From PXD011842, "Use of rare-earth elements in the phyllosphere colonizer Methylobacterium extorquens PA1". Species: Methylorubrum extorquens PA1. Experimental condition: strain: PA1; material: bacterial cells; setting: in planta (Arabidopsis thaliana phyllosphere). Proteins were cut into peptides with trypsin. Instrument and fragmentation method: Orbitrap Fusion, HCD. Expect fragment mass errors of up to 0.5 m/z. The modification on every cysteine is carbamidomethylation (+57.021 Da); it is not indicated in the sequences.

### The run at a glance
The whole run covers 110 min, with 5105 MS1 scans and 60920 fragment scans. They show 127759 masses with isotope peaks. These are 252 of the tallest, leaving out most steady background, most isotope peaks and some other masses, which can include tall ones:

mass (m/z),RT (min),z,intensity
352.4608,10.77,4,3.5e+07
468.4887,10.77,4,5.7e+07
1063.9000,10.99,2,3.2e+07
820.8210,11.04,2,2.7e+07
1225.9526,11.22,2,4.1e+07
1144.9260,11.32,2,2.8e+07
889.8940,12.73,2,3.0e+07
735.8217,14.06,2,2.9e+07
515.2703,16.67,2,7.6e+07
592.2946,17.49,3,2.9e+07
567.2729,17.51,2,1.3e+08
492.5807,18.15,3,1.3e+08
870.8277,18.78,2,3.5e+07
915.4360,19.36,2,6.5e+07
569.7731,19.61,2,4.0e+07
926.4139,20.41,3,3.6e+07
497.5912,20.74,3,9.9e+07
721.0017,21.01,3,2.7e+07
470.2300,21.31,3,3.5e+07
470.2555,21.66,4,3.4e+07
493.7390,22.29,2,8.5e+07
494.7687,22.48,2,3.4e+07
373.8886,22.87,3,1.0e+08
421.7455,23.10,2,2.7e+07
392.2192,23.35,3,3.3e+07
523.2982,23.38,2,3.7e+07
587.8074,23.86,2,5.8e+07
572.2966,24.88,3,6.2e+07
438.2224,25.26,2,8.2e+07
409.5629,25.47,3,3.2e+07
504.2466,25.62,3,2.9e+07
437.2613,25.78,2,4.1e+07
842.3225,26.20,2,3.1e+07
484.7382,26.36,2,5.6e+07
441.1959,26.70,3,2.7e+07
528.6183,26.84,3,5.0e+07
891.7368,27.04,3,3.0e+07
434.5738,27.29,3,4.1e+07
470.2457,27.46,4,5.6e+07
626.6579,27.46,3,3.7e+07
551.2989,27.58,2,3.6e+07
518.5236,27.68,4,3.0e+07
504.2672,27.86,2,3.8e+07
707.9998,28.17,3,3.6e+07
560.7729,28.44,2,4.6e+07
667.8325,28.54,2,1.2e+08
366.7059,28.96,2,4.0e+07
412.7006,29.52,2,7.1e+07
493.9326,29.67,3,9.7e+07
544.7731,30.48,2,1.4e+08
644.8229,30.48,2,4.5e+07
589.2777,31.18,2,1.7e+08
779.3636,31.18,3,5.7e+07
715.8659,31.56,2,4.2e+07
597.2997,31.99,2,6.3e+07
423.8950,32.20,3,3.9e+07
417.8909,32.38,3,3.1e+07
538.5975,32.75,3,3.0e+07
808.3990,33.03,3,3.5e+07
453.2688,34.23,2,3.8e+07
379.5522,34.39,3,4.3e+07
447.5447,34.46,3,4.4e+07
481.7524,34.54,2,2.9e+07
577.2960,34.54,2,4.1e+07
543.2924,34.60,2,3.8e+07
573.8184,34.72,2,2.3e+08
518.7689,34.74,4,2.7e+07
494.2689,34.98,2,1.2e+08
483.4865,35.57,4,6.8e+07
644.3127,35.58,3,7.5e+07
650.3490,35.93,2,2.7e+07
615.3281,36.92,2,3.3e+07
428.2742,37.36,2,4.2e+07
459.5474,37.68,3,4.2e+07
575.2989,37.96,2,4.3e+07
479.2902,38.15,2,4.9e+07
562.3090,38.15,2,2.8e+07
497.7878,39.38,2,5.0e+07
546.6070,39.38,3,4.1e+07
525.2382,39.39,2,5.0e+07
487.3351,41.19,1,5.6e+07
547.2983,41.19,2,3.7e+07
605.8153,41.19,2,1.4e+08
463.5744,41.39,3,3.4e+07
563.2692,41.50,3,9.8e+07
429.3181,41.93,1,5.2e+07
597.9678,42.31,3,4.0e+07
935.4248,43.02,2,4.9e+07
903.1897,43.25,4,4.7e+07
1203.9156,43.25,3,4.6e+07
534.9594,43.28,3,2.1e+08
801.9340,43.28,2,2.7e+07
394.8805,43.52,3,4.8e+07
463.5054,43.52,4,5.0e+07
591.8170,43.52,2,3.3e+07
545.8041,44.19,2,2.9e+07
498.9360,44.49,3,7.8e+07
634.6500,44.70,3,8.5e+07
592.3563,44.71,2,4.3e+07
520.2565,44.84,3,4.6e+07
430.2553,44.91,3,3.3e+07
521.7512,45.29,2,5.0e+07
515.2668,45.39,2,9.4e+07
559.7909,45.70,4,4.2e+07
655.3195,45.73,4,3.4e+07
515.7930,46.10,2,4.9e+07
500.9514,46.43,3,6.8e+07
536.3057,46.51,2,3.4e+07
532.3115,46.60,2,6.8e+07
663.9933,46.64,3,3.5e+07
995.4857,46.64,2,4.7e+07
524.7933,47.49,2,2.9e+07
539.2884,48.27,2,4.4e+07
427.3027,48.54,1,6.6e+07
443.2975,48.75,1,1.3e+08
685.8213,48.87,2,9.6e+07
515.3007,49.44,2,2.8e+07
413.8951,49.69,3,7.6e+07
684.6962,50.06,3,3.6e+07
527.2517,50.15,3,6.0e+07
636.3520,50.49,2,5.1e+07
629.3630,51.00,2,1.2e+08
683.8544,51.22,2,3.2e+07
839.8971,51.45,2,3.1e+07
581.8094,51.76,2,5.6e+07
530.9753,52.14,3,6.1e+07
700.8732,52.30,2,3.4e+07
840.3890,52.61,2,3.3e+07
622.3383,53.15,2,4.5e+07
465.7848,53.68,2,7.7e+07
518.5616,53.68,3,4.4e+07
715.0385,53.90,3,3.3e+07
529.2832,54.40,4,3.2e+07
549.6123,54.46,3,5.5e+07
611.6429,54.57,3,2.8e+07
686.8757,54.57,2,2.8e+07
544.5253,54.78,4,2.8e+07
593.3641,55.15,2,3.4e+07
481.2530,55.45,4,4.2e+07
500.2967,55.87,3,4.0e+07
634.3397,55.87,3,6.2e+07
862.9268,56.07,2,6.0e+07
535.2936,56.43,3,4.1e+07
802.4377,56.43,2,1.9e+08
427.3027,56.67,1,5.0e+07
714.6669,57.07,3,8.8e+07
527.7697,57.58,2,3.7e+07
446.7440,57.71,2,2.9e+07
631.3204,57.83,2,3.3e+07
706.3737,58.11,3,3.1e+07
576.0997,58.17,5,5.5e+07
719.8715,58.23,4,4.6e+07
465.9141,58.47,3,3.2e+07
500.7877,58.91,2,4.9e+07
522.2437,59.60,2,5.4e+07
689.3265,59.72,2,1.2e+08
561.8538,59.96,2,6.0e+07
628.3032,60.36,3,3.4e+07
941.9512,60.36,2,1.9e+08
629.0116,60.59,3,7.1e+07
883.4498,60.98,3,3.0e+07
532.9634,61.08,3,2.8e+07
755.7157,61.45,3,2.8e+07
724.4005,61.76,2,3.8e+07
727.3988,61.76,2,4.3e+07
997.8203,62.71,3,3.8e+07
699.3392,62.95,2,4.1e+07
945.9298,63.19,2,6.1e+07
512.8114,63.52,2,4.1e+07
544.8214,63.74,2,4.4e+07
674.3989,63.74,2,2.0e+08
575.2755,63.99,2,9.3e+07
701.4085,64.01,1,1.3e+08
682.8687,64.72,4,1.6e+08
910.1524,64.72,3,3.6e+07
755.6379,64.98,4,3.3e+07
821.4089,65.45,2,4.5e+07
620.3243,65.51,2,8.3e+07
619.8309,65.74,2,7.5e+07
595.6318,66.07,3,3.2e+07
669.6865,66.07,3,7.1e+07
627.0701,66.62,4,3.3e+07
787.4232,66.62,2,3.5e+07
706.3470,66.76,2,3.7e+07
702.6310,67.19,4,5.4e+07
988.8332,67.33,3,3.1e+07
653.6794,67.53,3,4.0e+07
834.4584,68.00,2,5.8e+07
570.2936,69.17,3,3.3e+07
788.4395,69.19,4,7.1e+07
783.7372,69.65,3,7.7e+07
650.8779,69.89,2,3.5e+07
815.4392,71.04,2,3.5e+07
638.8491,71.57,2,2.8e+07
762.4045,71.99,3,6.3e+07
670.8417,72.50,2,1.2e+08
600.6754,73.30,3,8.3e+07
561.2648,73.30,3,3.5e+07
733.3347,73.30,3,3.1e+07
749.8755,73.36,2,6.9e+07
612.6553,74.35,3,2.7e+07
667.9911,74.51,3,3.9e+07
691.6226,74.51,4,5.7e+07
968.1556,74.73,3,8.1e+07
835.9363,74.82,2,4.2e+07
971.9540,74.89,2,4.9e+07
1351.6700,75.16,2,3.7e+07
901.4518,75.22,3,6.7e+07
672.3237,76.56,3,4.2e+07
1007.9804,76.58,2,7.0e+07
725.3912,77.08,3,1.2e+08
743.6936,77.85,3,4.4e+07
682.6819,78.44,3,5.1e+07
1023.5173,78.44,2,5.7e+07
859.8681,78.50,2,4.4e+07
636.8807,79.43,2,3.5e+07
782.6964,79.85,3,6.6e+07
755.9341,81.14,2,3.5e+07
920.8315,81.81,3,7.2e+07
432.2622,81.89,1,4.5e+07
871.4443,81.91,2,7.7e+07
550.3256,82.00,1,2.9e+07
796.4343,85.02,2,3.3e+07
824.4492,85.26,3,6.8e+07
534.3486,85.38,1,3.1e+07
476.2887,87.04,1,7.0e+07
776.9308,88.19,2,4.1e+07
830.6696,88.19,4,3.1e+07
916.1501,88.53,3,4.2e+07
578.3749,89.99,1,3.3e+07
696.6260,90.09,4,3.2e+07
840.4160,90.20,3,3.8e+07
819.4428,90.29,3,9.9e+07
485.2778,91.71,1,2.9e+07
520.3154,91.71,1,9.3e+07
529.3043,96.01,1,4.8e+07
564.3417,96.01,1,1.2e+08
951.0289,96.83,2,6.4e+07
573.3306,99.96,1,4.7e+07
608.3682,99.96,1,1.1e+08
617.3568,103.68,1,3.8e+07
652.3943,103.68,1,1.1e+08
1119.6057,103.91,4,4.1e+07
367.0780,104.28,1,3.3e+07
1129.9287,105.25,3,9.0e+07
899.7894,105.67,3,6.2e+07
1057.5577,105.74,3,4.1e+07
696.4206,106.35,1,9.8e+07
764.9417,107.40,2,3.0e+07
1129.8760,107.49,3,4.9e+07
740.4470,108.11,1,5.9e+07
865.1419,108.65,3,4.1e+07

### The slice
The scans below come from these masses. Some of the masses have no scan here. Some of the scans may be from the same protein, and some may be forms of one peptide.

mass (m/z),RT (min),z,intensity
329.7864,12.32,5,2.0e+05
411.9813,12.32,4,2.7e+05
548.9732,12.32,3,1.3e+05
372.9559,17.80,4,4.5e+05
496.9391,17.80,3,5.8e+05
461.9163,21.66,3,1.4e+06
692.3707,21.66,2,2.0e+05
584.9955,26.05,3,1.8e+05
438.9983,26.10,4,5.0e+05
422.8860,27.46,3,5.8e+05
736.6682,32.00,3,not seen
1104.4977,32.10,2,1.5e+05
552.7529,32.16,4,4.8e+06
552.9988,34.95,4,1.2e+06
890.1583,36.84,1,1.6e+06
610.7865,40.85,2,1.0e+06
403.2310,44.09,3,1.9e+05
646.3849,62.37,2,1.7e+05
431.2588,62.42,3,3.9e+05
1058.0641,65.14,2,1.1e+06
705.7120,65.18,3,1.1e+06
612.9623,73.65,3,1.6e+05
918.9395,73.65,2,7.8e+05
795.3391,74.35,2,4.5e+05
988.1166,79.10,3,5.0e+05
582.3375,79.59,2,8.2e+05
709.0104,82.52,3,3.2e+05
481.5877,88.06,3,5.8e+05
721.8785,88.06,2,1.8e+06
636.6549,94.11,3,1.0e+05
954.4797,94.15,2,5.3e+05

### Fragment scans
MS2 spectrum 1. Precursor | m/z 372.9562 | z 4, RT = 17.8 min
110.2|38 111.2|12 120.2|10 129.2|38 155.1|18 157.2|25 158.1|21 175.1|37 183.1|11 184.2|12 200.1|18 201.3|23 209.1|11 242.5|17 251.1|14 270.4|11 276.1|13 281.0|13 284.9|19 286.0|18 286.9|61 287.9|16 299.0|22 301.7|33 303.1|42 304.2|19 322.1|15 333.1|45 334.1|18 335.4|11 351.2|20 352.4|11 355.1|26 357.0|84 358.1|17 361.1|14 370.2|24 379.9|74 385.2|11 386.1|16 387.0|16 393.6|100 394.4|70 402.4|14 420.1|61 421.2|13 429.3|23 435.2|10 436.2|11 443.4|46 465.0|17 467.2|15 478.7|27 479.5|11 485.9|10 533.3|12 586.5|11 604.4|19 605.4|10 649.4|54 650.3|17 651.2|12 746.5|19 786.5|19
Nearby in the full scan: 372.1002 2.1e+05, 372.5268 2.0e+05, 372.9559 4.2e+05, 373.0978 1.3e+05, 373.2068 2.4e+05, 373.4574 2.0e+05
Proposed sequence: ALHAQGAHVALSGTR
How sure: very strong, 99%
Protein: 3-oxoacyl-[acyl-carrier-protein] reductase (fabG, A0A1P8QKX0, Methylorubrum extorquens)
Matched peaks:
ion	m/z
Imm-H	110.2
a2 or y1-H2O	157.2
y1	175.1
y2	276.1
b3	322.1
y3	333.1
b8²⁺	393.6
y4	420.1
y4 13C	421.2
b9²⁺	443.4
y5	533.3
y6	604.4
y6 13C	605.4
b7	649.4
b7 13C	650.3
b8	786.5

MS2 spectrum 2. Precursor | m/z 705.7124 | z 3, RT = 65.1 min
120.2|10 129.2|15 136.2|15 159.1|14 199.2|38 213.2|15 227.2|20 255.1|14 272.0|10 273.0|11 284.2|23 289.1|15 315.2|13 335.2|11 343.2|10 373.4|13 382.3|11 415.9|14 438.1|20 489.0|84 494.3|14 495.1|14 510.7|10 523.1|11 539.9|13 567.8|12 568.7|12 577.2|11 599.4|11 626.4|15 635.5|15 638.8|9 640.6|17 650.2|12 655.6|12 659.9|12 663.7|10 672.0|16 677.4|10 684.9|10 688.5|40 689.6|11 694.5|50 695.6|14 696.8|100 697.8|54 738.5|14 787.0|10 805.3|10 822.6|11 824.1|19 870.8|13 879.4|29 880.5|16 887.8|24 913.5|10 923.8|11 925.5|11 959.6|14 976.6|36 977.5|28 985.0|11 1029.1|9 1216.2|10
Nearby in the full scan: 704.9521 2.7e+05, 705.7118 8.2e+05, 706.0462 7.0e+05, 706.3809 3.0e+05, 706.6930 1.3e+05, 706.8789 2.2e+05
Proposed sequence: IIGIGSVVGATGNPGQGNYAAAK
How sure: very strong, 99%
Protein: 3-oxoacyl-[acyl-carrier-protein] reductase (fabG, A0A1P8QKX0, Methylorubrum extorquens)
Matched peaks:
ion	m/z
y1-H2O	129.2
Imm-Y	136.2
a2	199.2
b2	227.2
b3	284.2
y3	289.1
y4-NH3	343.2
y10²⁺	489.0
y5	523.1
b7	640.6
y7-NH3	677.4
y15²⁺	688.5
y7	694.5
y7 13C	695.6
y16²⁺	738.5
y8-NH3	805.3
y8 or y18-H2O²⁺	822.6
y9	879.4
y9 13C	880.5
y10	976.6
y10 13C	977.5
b22²⁺	985.0

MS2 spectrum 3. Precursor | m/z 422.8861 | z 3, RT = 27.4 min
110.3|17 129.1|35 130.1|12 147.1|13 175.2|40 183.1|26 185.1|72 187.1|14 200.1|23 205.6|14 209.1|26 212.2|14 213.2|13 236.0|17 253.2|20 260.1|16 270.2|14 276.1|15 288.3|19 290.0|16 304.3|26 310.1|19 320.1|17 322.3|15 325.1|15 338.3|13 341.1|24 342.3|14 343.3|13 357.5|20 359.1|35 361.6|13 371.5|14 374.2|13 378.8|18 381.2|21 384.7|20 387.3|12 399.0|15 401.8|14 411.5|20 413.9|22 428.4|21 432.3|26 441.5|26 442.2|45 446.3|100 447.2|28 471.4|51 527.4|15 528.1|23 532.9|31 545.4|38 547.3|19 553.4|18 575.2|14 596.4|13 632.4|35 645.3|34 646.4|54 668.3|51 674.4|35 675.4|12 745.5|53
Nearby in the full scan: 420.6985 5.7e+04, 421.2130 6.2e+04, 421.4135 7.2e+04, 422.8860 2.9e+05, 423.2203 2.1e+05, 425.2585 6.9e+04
Proposed sequence: DPTAHAEVSAIR
How sure: very strong, 99%
Protein: Nucleoside deaminase (KEC54_13805, A0AAX3WQL6, Methylorubrum extorquens)
Matched peaks:
ion	m/z
y1	175.2
a2	185.1
y2-H2O	270.2
y2 or b6-H2O²⁺	288.3
y3	359.1
b7²⁺	361.6
b8²⁺	411.5
y4	446.3
y4 13C	447.2
y5-H2O	527.4
y5	545.4
y6	674.4
y6 13C	675.4
y7	745.5

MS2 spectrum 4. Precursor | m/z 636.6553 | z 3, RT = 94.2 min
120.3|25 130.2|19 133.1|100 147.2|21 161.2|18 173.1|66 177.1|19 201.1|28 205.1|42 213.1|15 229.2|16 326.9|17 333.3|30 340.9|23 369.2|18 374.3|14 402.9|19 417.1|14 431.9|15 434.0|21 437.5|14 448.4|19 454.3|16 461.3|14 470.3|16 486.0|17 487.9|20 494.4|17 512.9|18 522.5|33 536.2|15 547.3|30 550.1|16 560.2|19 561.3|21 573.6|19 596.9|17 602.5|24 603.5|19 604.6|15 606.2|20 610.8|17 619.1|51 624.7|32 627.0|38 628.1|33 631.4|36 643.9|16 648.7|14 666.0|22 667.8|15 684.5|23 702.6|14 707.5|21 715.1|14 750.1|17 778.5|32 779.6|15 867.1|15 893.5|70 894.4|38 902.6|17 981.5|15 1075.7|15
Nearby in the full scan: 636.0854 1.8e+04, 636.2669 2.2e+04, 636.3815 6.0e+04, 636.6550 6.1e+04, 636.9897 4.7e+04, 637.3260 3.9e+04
Proposed sequence: SLQASVDNSLDAFNLWK
How sure: very strong, 99%
Protein: Nucleoside deaminase (KEC54_13805, A0AAX3WQL6, Methylorubrum extorquens)
Matched peaks:
ion	m/z
y1	147.2
a2	173.1
b2	201.1
y2	333.3
b5-NH3	470.3
y9²⁺	547.3
b13-H2O²⁺	666.0
y5	707.5
y6	778.5
y6 13C	779.6
y7	893.5
y7 13C	894.4

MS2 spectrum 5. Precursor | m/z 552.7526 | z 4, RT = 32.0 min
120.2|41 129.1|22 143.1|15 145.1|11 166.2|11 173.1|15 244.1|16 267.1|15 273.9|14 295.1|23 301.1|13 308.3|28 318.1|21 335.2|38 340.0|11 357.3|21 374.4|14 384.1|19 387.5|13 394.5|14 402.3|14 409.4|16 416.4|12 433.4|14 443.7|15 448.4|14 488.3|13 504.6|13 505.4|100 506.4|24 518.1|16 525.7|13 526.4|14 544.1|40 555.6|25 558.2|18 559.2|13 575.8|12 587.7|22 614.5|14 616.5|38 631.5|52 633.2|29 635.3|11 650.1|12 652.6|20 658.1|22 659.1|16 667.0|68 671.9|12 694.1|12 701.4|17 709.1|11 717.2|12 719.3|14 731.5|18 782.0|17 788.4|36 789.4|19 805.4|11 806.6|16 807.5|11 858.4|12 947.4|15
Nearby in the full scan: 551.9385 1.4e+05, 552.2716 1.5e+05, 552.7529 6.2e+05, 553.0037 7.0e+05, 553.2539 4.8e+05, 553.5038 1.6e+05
Proposed sequence: FFDDHKTNGAQAAGDQGLCR
How sure: very strong, 99%
Protein: Uncharacterized protein (BK022_23385, A0A1S1P0S4, Methylorubrum extorquens)
Matched peaks:
ion	m/z
Imm-F	120.2
a2	267.1
b2	295.1
y2-NH3	318.1
y2	335.2
y3	448.4
y4	505.4
y4 13C	506.4
b11²⁺	631.5
y5	633.2
b12²⁺	667.0
b15²⁺	788.4
y7	805.4
y9	947.4

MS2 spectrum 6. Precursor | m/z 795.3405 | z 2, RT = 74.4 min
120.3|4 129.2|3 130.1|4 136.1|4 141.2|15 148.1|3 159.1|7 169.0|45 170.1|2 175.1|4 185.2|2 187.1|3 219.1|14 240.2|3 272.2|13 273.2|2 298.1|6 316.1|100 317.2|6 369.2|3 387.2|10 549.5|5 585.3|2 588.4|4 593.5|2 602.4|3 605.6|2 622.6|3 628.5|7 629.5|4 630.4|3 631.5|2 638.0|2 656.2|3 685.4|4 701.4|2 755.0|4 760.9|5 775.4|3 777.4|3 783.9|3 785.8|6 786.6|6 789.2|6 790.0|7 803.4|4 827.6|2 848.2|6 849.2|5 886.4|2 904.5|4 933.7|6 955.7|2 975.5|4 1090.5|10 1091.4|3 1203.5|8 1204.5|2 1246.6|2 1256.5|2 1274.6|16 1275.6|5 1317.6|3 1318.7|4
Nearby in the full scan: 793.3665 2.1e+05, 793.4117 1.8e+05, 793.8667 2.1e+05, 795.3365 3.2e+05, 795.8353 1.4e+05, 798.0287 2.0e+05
Proposed sequence: DWCGHFTADLAPAE
How sure: very strong, 99%
Protein: Uncharacterized protein (BK022_23385, A0A1S1P0S4, Methylorubrum extorquens)
Matched peaks:
ion	m/z
y1-H2O	130.1
y1	148.1
Imm-W	159.1
y2	219.1
y3-H2O	298.1
y3	316.1
y4-H2O	369.2
y4	387.2
b5	656.2
a6	775.4
b6	803.4
b7-H2O	886.4
b8	975.5
b9	1090.5
b9 13C	1091.4
b10	1203.5
b10 13C	1204.5
a11	1246.6
b11-H2O	1256.5
b11	1274.6
b11 13C	1275.6

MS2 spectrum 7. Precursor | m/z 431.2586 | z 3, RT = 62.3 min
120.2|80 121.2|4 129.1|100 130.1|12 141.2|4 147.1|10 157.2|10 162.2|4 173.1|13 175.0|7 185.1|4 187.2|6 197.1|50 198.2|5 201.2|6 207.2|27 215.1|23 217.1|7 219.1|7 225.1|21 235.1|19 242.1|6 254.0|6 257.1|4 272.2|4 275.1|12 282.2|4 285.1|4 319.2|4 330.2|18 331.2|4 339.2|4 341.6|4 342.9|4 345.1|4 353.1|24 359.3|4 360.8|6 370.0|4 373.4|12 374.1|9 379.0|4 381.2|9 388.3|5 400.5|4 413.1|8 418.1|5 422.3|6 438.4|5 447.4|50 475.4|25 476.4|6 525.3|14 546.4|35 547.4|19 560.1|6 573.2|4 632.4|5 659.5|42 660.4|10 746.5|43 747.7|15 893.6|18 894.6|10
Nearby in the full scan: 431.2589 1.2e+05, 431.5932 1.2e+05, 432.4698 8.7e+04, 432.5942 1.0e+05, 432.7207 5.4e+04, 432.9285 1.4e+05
Proposed sequence: ELGVFSLASIKK
How sure: very strong, 99%
Protein: Nucleoside deaminase (KEC54_13805, A0AAX3WQL6, Methylorubrum extorquens)
Matched peaks:
ion	m/z
Imm-F	120.2
y1-H2O	129.1
y1	147.1
b2-H2O	225.1
a3	272.2
b3-H2O	282.2
y6²⁺	330.2
y7²⁺ or b7²⁺	374.1
b4-H2O	381.2
y3	388.3
y8²⁺	447.4
y4	475.4
y4 13C	476.4
y10²⁺	525.3
y5	546.4
y6	659.5
y6 13C	660.4
y7	746.5
y7 13C	747.7
y8	893.6
y8 13C	894.6

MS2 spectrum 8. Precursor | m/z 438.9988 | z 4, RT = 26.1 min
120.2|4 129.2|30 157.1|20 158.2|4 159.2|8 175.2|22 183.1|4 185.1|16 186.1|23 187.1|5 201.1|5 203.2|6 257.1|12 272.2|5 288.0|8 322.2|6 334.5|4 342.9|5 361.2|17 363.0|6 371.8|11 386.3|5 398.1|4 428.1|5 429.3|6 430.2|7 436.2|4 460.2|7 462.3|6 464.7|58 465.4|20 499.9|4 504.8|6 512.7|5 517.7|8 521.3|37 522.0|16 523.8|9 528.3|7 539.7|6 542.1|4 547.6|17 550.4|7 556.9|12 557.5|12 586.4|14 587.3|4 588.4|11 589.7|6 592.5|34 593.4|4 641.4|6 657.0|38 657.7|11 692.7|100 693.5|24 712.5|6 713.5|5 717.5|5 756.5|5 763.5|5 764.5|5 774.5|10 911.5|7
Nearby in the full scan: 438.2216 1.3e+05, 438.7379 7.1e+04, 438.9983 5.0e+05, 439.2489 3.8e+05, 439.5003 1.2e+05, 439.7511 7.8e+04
Proposed sequence: LAGKAEAALGERPSGAVR
How sure: very strong, 99%
Protein: Uncharacterized protein (TK0001_2953, A0A2N9AQB6, Methylorubrum extorquens)
Matched peaks:
ion	m/z
a2 or y1-H2O	157.1
y1	175.2
b2	185.1
y2-NH3	257.1
y7²⁺ or y11³⁺	371.8
y9²⁺	464.7
y10²⁺	521.3
y16³⁺	523.8
y17³⁺	547.6
y11²⁺	556.9
y6	586.4
y6 13C	587.3
y12²⁺	592.5
b7	641.4
y13²⁺	657.0
y14²⁺	692.7
b8	712.5
y15²⁺	756.5

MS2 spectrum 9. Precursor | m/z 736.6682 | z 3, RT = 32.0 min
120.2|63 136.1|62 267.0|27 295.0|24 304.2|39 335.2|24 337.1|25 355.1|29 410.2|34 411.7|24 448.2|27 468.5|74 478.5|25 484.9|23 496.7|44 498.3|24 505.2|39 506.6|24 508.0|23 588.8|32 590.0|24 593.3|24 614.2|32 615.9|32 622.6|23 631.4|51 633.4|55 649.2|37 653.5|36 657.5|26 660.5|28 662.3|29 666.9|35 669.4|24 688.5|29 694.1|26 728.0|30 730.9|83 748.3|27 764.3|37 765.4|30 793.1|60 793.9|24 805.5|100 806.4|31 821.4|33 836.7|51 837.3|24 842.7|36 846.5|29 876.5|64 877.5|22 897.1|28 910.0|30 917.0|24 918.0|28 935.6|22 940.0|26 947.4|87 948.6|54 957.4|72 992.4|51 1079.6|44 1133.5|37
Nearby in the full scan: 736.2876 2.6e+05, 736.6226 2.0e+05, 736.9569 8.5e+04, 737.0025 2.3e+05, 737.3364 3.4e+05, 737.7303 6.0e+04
The same neutral mass as scan 5, at another charge and at about the same time. Recurring here: that scan's b11²⁺, b12²⁺, y2, y3, y4, y5, y7 and y9.
Proposed sequence: FFDDHKTNGAQAAGDQGLCR
How sure: very strong, 99%
Protein: Uncharacterized protein (BK022_23385, A0A1S1P0S4, Methylorubrum extorquens)
Matched peaks:
ion	m/z
Imm-F	120.2
a2	267.0
b2	295.0
y2	335.2
b3	410.2
y3	448.2
y4	505.2
y12-H2O²⁺	593.3
b11-H2O²⁺	622.6
b11²⁺	631.4
y5	633.4
b5	662.3
b12²⁺	666.9
y6	748.3
y7	805.5
y7 13C	806.4
y16²⁺	842.7
y8	876.5
y8 13C	877.5
y9	947.4
y9 13C	948.6
y18²⁺	957.4
b10	1133.5

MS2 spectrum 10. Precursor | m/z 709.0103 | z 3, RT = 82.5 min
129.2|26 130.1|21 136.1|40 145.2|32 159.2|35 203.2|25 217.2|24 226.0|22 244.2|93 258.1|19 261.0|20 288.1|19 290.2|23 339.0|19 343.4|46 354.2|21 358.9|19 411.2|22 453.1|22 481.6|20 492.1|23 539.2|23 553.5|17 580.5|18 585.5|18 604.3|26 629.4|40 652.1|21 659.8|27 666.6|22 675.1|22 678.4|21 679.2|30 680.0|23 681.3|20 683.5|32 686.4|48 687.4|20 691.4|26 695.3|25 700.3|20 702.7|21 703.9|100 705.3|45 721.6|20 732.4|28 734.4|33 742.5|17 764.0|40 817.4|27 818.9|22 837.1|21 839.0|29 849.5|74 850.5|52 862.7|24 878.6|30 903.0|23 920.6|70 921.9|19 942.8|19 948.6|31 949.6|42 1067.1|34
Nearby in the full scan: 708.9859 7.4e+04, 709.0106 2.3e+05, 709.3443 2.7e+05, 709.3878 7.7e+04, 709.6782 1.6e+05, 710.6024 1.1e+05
Proposed sequence: DRPLFGYVQEWNNFDPK
How sure: very strong, 99%
Protein: Nucleoside deaminase (KEC54_13805, A0AAX3WQL6, Methylorubrum extorquens)
Matched peaks:
ion	m/z
Imm-Y	136.1
Imm-W	159.2
y2	244.2
b5	629.4
b6	686.4
b6 13C	687.4
y6	734.4
b7	849.5
b7 13C	850.5
y7	920.6
b8	948.6

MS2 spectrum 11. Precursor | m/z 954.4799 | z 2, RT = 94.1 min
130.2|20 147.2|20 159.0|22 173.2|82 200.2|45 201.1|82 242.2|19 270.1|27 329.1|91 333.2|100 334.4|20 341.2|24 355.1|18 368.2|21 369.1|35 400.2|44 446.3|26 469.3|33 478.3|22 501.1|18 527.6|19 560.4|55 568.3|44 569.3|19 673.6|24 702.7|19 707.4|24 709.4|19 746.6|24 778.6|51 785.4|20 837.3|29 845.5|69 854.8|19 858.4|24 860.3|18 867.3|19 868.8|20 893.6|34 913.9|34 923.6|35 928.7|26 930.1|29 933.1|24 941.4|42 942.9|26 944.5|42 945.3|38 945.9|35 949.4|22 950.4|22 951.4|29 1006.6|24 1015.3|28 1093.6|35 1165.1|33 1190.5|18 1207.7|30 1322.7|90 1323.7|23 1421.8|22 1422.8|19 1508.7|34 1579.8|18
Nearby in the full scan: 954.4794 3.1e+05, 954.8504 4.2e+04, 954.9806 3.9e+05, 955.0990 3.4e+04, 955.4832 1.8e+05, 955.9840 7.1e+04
Same neutral mass as scan 4, at another charge and at about the same time. Recurring here: scan 4's b2, y1, y2, y5, y6 and y7.
Proposed sequence: SLQASVDNSLDAFNLWK
How sure: very strong, 99%
Protein: Nucleoside deaminase (KEC54_13805, A0AAX3WQL6, Methylorubrum extorquens)
Matched peaks:
ion	m/z
y1-NH3	130.2
y1	147.2
Imm-W	159.0
a2	173.2
b2	201.1
b3	329.1
y2	333.2
b4	400.2
y3	446.3
b5-H2O	469.3
y4	560.4
b6-H2O	568.3
y5	707.4
y6	778.6
y15²⁺	854.8
y7	893.6
p-H2O²⁺	945.9
y8	1006.6
b10	1015.3
y9	1093.6
y10	1207.7
y11	1322.7
y11 13C	1323.7
y12	1421.8
y12 13C	1422.8
y13	1508.7
y14	1579.8

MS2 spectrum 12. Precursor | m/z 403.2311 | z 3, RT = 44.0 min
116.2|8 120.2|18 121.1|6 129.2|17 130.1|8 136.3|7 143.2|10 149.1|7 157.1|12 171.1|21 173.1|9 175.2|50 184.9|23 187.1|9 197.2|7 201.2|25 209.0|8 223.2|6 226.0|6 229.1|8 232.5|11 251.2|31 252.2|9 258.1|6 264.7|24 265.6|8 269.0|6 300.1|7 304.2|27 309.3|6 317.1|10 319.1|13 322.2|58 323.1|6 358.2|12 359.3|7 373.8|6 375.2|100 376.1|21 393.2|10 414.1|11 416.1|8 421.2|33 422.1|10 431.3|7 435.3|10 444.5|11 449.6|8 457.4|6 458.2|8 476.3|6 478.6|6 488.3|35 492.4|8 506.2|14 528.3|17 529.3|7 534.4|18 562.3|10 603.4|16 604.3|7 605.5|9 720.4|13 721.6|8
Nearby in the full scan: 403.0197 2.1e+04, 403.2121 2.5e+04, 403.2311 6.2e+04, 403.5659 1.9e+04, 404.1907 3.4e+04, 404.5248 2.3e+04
Proposed sequence: LHAVLADIAER
How sure: very strong, 99%
Protein: Pantothenate synthetase (panC, A0A2N9ASB0, Methylorubrum extorquens)
Matched peaks:
ion	m/z
y1-H2O	157.1
y1	175.2
a2	223.2
b2	251.2
y2	304.2
b3	322.2
y3-NH3	358.2
y3	375.2
y3 13C	376.1
b4	421.2
b4 13C	422.1
y4	488.3
b5	534.4
y5	603.4
y5 13C	604.3
b6	605.5
b7	720.4

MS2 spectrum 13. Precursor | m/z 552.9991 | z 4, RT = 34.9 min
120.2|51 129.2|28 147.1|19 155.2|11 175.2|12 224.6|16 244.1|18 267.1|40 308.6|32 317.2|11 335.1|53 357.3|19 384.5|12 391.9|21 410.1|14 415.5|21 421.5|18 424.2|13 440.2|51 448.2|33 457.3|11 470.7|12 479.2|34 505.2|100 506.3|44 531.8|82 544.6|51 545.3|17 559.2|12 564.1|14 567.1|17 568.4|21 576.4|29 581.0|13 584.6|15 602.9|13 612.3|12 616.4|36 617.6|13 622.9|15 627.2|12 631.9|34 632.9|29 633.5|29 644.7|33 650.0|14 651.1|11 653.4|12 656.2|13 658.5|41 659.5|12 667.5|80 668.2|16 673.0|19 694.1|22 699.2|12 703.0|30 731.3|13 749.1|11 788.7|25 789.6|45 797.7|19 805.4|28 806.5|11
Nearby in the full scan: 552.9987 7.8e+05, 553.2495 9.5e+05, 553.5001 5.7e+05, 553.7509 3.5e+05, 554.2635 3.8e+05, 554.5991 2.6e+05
Against scan 9, the neutral mass is about 0.98 Da heavier. The peaks in common include that scan's b3, y2, y3, y4 and y7.
Proposed sequence: FFDDHKTN(deam)GAQAAGDQGLCR
How sure: weak, 55%
Competing matches: FFDDHKTNGAQ(deam)AAGDQGLCR, weak, 40%
The fragments leave the site open.
Protein: Uncharacterized protein (BK022_23385, A0A1S1P0S4, Methylorubrum extorquens)
Matched peaks (top candidate):
ion	m/z
Imm-F	120.2
y3²⁺	224.6
a2	267.1
y5²⁺ or y2-H2O	317.2
y2	335.1
b3	410.1
y3	448.2
y4	505.2
y4 13C	506.3
b11²⁺	631.9
b12²⁺	667.5
b13²⁺	703.0
b14²⁺ or y6-NH3	731.3
b15²⁺	788.7
y7	805.4
y7 13C	806.5

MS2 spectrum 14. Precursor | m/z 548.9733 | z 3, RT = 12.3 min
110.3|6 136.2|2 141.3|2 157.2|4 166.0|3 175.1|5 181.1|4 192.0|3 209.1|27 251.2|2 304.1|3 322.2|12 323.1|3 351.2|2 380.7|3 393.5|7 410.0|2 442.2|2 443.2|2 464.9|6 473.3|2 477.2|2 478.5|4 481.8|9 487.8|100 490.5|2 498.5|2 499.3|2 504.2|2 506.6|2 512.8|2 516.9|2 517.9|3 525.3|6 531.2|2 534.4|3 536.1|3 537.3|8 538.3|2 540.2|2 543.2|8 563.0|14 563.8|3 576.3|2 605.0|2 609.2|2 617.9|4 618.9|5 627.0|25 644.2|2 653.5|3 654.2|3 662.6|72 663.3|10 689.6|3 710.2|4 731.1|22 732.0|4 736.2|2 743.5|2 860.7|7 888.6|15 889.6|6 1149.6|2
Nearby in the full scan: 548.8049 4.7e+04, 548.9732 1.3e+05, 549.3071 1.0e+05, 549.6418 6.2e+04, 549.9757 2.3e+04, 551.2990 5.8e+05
Relative to scan 1, this peptide measures about 156.10 Da heavier. Recurring here: scan 1's b3 and y1. Moved by the same mass: that scan's y4 to 576.3 (y5 here), y5 to 689.6 (y6 here).
Proposed sequence: ALHAQGAHVALSGTRR
How sure: very strong, 99%
Protein: 3-oxoacyl-[acyl-carrier-protein] reductase (fabG, A0A1P8QKX0, Methylorubrum extorquens)
Matched peaks:
ion	m/z
y1	175.1
b3-H2O	304.1
b3	322.2
y14-H2O³⁺	481.8
y14³⁺	487.8
y10²⁺	534.4
p-H2O³⁺	543.2
y11²⁺	563.0
y5	576.3
y12²⁺	627.0
y13²⁺	662.6
y6	689.6
y14²⁺	731.1

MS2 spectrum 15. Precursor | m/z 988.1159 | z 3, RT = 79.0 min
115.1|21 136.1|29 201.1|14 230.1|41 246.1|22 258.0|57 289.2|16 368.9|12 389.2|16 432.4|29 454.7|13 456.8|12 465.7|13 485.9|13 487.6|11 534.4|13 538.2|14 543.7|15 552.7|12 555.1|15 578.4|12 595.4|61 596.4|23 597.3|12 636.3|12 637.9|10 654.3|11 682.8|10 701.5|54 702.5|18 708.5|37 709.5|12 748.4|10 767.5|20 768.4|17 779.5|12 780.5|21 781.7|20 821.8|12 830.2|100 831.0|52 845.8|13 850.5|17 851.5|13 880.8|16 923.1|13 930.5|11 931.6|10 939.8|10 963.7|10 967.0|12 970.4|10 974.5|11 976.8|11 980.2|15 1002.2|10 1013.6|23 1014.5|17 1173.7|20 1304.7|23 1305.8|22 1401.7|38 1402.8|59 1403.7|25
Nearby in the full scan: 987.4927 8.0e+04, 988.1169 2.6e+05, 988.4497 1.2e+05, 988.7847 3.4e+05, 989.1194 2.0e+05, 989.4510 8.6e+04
Proposed sequence: GATSHTVIYSSAEPCPMCYAAIYWAR
How sure: very strong, 99%
Protein: Nucleoside deaminase (KEC54_13805, A0AAX3WQL6, Methylorubrum extorquens)
Matched peaks:
ion	m/z
Imm-Y	136.1
b3	230.1
y3	432.4
b9²⁺	465.7
y4	595.4
y4 13C	596.4
b7	654.3
b14²⁺	701.5
y5	708.5
y5 13C	709.5
b8	767.5
y6	779.5
y13²⁺ or b16²⁺	830.2
y7	850.5
y8	1013.6
y8 13C	1014.5
y9	1173.7
y10 or b13	1304.7
y11	1401.7

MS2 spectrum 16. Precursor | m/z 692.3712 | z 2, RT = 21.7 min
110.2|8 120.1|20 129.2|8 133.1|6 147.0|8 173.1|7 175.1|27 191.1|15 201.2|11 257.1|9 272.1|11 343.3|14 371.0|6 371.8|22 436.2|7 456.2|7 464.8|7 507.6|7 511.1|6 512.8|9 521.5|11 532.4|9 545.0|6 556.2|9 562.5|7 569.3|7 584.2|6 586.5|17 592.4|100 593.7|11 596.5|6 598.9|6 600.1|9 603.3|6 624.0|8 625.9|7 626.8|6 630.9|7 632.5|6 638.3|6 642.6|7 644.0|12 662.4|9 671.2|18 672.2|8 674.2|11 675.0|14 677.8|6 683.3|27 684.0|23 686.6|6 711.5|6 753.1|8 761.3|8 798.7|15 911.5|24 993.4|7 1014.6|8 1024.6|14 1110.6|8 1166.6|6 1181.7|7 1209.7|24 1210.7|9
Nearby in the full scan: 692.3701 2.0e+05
Compared with scan 8, this peptide measures about 369.24 Da lighter. Recurring here: scan 8's y1, y6, y9²⁺, y10²⁺ and y12²⁺. Moved by the same mass, divided by the ion's charge: that scan's b7 to 272.1 (b3 here), b8 to 343.3 (b4 here), y11²⁺ to 371.8 (y7²⁺ here).
Proposed sequence: AEAALGERPSGAVR
How sure: very strong, 99%
Protein: Uncharacterized protein (TK0001_2953, A0A2N9AQB6, Methylorubrum extorquens)
Matched peaks:
ion	m/z
a2	173.1
y1	175.1
b2	201.2
y2-NH3	257.1
b3	272.1
b4	343.3
y7²⁺	371.8
b5	456.2
y9²⁺	464.8
y10²⁺	521.5
y6-NH3	569.3
y6	586.5
y12²⁺	592.4
b7	642.6
p-H2O²⁺	683.3
b8	798.7
y9-NH3	911.5
y10-NH3	1024.6
b12	1110.6
y12-NH3	1166.6
a13	1181.7
b13	1209.7
b13 13C	1210.7

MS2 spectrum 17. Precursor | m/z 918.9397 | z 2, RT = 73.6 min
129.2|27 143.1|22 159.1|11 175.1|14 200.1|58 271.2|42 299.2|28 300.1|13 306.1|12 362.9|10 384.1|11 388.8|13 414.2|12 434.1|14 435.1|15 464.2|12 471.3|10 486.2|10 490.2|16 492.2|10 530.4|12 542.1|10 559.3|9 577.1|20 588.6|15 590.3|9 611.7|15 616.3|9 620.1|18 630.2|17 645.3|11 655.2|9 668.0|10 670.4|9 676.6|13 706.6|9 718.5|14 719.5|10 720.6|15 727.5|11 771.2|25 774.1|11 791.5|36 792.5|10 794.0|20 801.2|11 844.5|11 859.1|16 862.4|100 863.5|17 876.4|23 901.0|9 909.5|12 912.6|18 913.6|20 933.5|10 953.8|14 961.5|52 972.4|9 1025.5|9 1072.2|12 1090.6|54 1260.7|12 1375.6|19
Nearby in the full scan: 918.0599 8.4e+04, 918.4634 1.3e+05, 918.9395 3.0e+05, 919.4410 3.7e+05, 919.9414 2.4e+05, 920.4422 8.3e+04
Proposed sequence: AAGVYDGIEVAGNQWMR
How sure: very strong, 99%
Protein: Nucleoside deaminase (KEC54_13805, A0AAX3WQL6, Methylorubrum extorquens)
Matched peaks:
ion	m/z
b2	143.1
Imm-W	159.1
y1	175.1
b3	200.1
a4	271.2
b4	299.2
y2	306.1
a5	434.1
y3	492.2
b6-H2O	559.3
b6	577.1
b7-H2O	616.3
y4	620.1
y6	791.5
y6 13C	792.5
y7-H2O	844.5
y7	862.4
y7 13C	863.5
b9	876.4
y8	961.5
y9	1090.6
y11	1260.7
y12	1375.6

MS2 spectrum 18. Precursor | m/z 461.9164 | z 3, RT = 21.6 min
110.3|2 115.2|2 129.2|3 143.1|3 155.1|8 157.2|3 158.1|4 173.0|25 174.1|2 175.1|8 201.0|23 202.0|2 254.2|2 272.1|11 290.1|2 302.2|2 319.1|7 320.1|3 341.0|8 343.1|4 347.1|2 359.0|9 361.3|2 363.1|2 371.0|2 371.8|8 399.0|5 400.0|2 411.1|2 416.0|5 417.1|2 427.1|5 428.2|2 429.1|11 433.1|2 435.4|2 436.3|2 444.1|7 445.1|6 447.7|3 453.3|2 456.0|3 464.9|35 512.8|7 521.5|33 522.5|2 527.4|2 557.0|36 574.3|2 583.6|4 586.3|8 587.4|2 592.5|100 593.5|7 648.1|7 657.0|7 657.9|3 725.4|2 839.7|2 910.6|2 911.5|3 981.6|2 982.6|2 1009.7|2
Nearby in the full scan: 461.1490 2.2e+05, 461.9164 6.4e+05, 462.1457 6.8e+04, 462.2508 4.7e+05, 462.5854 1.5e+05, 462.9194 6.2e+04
The same neutral mass as scan 16, in a different charge state and at about the same time. Shared peaks include that scan's b2, b3, b4, y1, y6, y9²⁺, y10²⁺ and y12²⁺.
Proposed sequence: AEAALGERPSGAVR
How sure: very strong, 99%
Protein: Uncharacterized protein (TK0001_2953, A0A2N9AQB6, Methylorubrum extorquens)
Matched peaks:
ion	m/z
y1-NH3	158.1
a2 or y3²⁺	173.0
y1	175.1
b2	201.0
b3	272.1
b4	343.1
y7²⁺ or y11³⁺	371.8
y8²⁺	436.3
y9²⁺	464.9
y10²⁺	521.5
y11²⁺	557.0
y6	586.3
y6 13C	587.4
y12²⁺	592.5
y13²⁺	657.0

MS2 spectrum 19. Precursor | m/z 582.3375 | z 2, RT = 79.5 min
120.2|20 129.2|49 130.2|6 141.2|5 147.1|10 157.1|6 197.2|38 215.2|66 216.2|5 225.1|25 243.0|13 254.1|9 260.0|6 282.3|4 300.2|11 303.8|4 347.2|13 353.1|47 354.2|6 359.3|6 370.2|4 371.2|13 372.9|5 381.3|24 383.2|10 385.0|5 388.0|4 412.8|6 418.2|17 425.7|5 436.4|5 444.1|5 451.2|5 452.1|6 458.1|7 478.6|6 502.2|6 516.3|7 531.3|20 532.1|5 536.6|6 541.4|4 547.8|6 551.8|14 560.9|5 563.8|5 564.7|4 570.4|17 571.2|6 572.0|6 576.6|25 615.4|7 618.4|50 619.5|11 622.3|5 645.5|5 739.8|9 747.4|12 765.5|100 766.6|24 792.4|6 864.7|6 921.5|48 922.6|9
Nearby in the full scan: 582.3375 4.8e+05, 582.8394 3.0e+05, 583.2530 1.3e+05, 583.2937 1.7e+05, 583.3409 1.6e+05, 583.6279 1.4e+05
Compared with scan 7, the neutral mass is about 128.09 Da lighter. The peaks in common include scan 7's y1. Shifted by that mass: scan 7's y3 to 260.0 (y2 here), y4 to 347.2 (y3 here), y5 to 418.2 (y4 here), y6 to 531.3 (y5 here), y7 to 618.4 (y6 here).
Proposed sequence: ELGVFSLASIK
How sure: very strong, 99%
Protein: Nucleoside deaminase (KEC54_13805, A0AAX3WQL6, Methylorubrum extorquens)
Matched peaks:
ion	m/z
Imm-F	120.2
y1-H2O	129.2
y1	147.1
a2	215.2
b2-H2O	225.1
y2	260.0
b3-H2O	282.3
b3	300.2
y3	347.2
a4	371.2
b4-H2O	381.3
y7²⁺	383.2
y4	418.2
y5	531.3
b6-H2O	615.4
y6	618.4
y6 13C	619.5
y7-H2O	747.4
y7	765.5
y7 13C	766.6
y9	921.5
y9 13C	922.6

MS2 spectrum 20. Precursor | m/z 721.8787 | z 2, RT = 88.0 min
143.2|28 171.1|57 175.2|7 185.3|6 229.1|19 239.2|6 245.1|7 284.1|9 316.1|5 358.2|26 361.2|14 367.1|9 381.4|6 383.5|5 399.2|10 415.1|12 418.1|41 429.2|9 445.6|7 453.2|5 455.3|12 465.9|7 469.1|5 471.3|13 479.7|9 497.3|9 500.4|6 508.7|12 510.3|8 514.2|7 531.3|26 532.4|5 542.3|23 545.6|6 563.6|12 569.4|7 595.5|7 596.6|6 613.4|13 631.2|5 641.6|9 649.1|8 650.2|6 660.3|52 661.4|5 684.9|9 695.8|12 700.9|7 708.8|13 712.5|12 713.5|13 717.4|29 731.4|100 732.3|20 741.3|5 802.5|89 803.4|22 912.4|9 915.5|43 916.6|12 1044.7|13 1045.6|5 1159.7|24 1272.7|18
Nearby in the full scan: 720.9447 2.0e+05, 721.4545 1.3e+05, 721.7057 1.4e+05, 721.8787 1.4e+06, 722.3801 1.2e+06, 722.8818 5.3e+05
Proposed sequence: AVLDELAAELGGER
How sure: very strong, 99%
Protein: 3-oxoacyl-[acyl-carrier-protein] reductase (fabG, A0A1P8QKX0, Methylorubrum extorquens)
Matched peaks:
ion	m/z
a2	143.2
b2	171.1
y1	175.2
b3	284.1
y3	361.2
b4-H2O	381.4
b4	399.2
y4	418.1
a5	500.4
b5-H2O	510.3
y5	531.3
y5 13C	532.4
a6	613.4
b6	641.6
y6	660.3
y6 13C	661.4
b7	712.5
y7	731.4
y7 13C	732.3
y8	802.5
y8 13C	803.4
b9	912.4
y9	915.5
y9 13C	916.6
y10	1044.7
y10 13C	1045.6
y11	1159.7
y12	1272.7

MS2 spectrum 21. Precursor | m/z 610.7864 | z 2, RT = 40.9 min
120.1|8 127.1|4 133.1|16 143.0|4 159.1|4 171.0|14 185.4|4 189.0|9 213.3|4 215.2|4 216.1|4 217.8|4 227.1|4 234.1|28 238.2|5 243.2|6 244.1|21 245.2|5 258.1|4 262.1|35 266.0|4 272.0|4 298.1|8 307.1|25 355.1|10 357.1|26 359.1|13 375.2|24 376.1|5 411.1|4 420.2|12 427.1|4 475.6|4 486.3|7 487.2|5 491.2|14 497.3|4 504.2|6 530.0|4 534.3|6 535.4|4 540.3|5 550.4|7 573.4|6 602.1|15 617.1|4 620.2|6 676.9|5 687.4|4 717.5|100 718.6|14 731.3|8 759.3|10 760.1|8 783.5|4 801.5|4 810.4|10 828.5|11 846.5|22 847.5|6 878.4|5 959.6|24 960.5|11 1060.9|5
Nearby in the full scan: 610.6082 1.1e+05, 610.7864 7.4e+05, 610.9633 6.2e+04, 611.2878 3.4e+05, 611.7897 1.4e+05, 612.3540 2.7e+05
Proposed sequence: CTLEPEALCK
How sure: very strong, 99%
Protein: Nucleoside deaminase (KEC54_13805, A0AAX3WQL6, Methylorubrum extorquens)
Matched peaks:
ion	m/z
a1	133.1
a2	234.1
b2-H2O	244.1
b2	262.1
y2	307.1
b3-H2O	357.1
y6²⁺	359.1
b3	375.2
b3 13C	376.1
y3	420.2
b4-H2O	486.3
y4	491.2
b4	504.2
p-H2O²⁺	602.1
y5	620.2
y6	717.5
y6 13C	718.6
b7	801.5
y7-H2O	828.5
y7	846.5
y7 13C	847.5
y8	959.6
y8 13C	960.5

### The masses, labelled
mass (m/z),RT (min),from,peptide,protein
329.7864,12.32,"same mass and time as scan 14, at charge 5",ALHAQGAHVALSGTRR,fabG
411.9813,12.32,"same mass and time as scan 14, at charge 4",ALHAQGAHVALSGTRR,fabG
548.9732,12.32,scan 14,ALHAQGAHVALSGTRR,fabG
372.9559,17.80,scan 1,ALHAQGAHVALSGTR,fabG
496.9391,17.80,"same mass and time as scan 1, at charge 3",ALHAQGAHVALSGTR,fabG
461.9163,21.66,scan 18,AEAALGERPSGAVR,Uncharacterized protein (A0A2N9AQB6)
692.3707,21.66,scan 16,AEAALGERPSGAVR,Uncharacterized protein (A0A2N9AQB6)
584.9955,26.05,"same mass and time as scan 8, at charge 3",LAGKAEAALGERPSGAVR,Uncharacterized protein (A0A2N9AQB6)
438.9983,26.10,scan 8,LAGKAEAALGERPSGAVR,Uncharacterized protein (A0A2N9AQB6)
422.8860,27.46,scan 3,DPTAHAEVSAIR,Nucleoside deaminase (A0AAX3WQL6)
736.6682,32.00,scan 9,FFDDHKTNGAQAAGDQGLCR,Uncharacterized protein (A0A1S1P0S4)
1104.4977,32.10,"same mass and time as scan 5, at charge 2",FFDDHKTNGAQAAGDQGLCR,Uncharacterized protein (A0A1S1P0S4)
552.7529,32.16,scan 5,FFDDHKTNGAQAAGDQGLCR,Uncharacterized protein (A0A1S1P0S4)
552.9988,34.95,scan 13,FFDDHKTN(deam)GAQAAGDQGLCR (site uncertain),Uncharacterized protein (A0A1S1P0S4)
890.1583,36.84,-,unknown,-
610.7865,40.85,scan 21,CTLEPEALCK,Nucleoside deaminase (A0AAX3WQL6)
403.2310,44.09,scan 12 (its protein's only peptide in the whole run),LHAVLADIAER,panC (rests on one peptide)
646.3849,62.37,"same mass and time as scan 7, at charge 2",ELGVFSLASIKK,Nucleoside deaminase (A0AAX3WQL6)
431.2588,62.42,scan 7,ELGVFSLASIKK,Nucleoside deaminase (A0AAX3WQL6)
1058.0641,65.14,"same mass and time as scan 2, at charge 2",IIGIGSVVGATGNPGQGNYAAAK,fabG
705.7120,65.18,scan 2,IIGIGSVVGATGNPGQGNYAAAK,fabG
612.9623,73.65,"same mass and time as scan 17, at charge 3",AAGVYDGIEVAGNQWMR,Nucleoside deaminase (A0AAX3WQL6)
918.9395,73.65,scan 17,AAGVYDGIEVAGNQWMR,Nucleoside deaminase (A0AAX3WQL6)
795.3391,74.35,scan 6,DWCGHFTADLAPAE,Uncharacterized protein (A0A1S1P0S4)
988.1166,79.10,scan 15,GATSHTVIYSSAEPCPMCYAAIYWAR,Nucleoside deaminase (A0AAX3WQL6)
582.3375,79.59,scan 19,ELGVFSLASIK,Nucleoside deaminase (A0AAX3WQL6)
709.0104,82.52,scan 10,DRPLFGYVQEWNNFDPK,Nucleoside deaminase (A0AAX3WQL6)
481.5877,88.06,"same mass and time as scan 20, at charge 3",AVLDELAAELGGER,fabG
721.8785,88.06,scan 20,AVLDELAAELGGER,fabG
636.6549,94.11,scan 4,SLQASVDNSLDAFNLWK,Nucleoside deaminase (A0AAX3WQL6)
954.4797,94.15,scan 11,SLQASVDNSLDAFNLWK,Nucleoside deaminase (A0AAX3WQL6)

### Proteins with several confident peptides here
- Scans 1, 2, 14 and 20: 4 peptides of 3-oxoacyl-[acyl-carrier-protein] reductase (fabG, A0A1P8QKX0, Methylorubrum extorquens). These scans cover residues 25-54 and 135-157 of its 246 residues.
- Scans 3, 4, 7, 10, 11, 15, 17, 19 and 21: 8 peptides of Nucleoside deaminase (KEC54_13805, A0AAX3WQL6, Methylorubrum extorquens). These scans cover residues 77-103, 114-130, 176-187, 192-203, 212-237 and 278-294 of its 301 residues.
- Scans 5, 6, 9 and 13: 2 peptides of Uncharacterized protein (BK022_23385, A0A1S1P0S4, Methylorubrum extorquens). These scans cover residues 14-33 and 56-69 of its 69 residues.
- Scans 8, 16 and 18: 2 peptides of Uncharacterized protein (TK0001_2953, A0A2N9AQB6, Methylorubrum extorquens). These scans cover residues 94-111 of its 125 residues.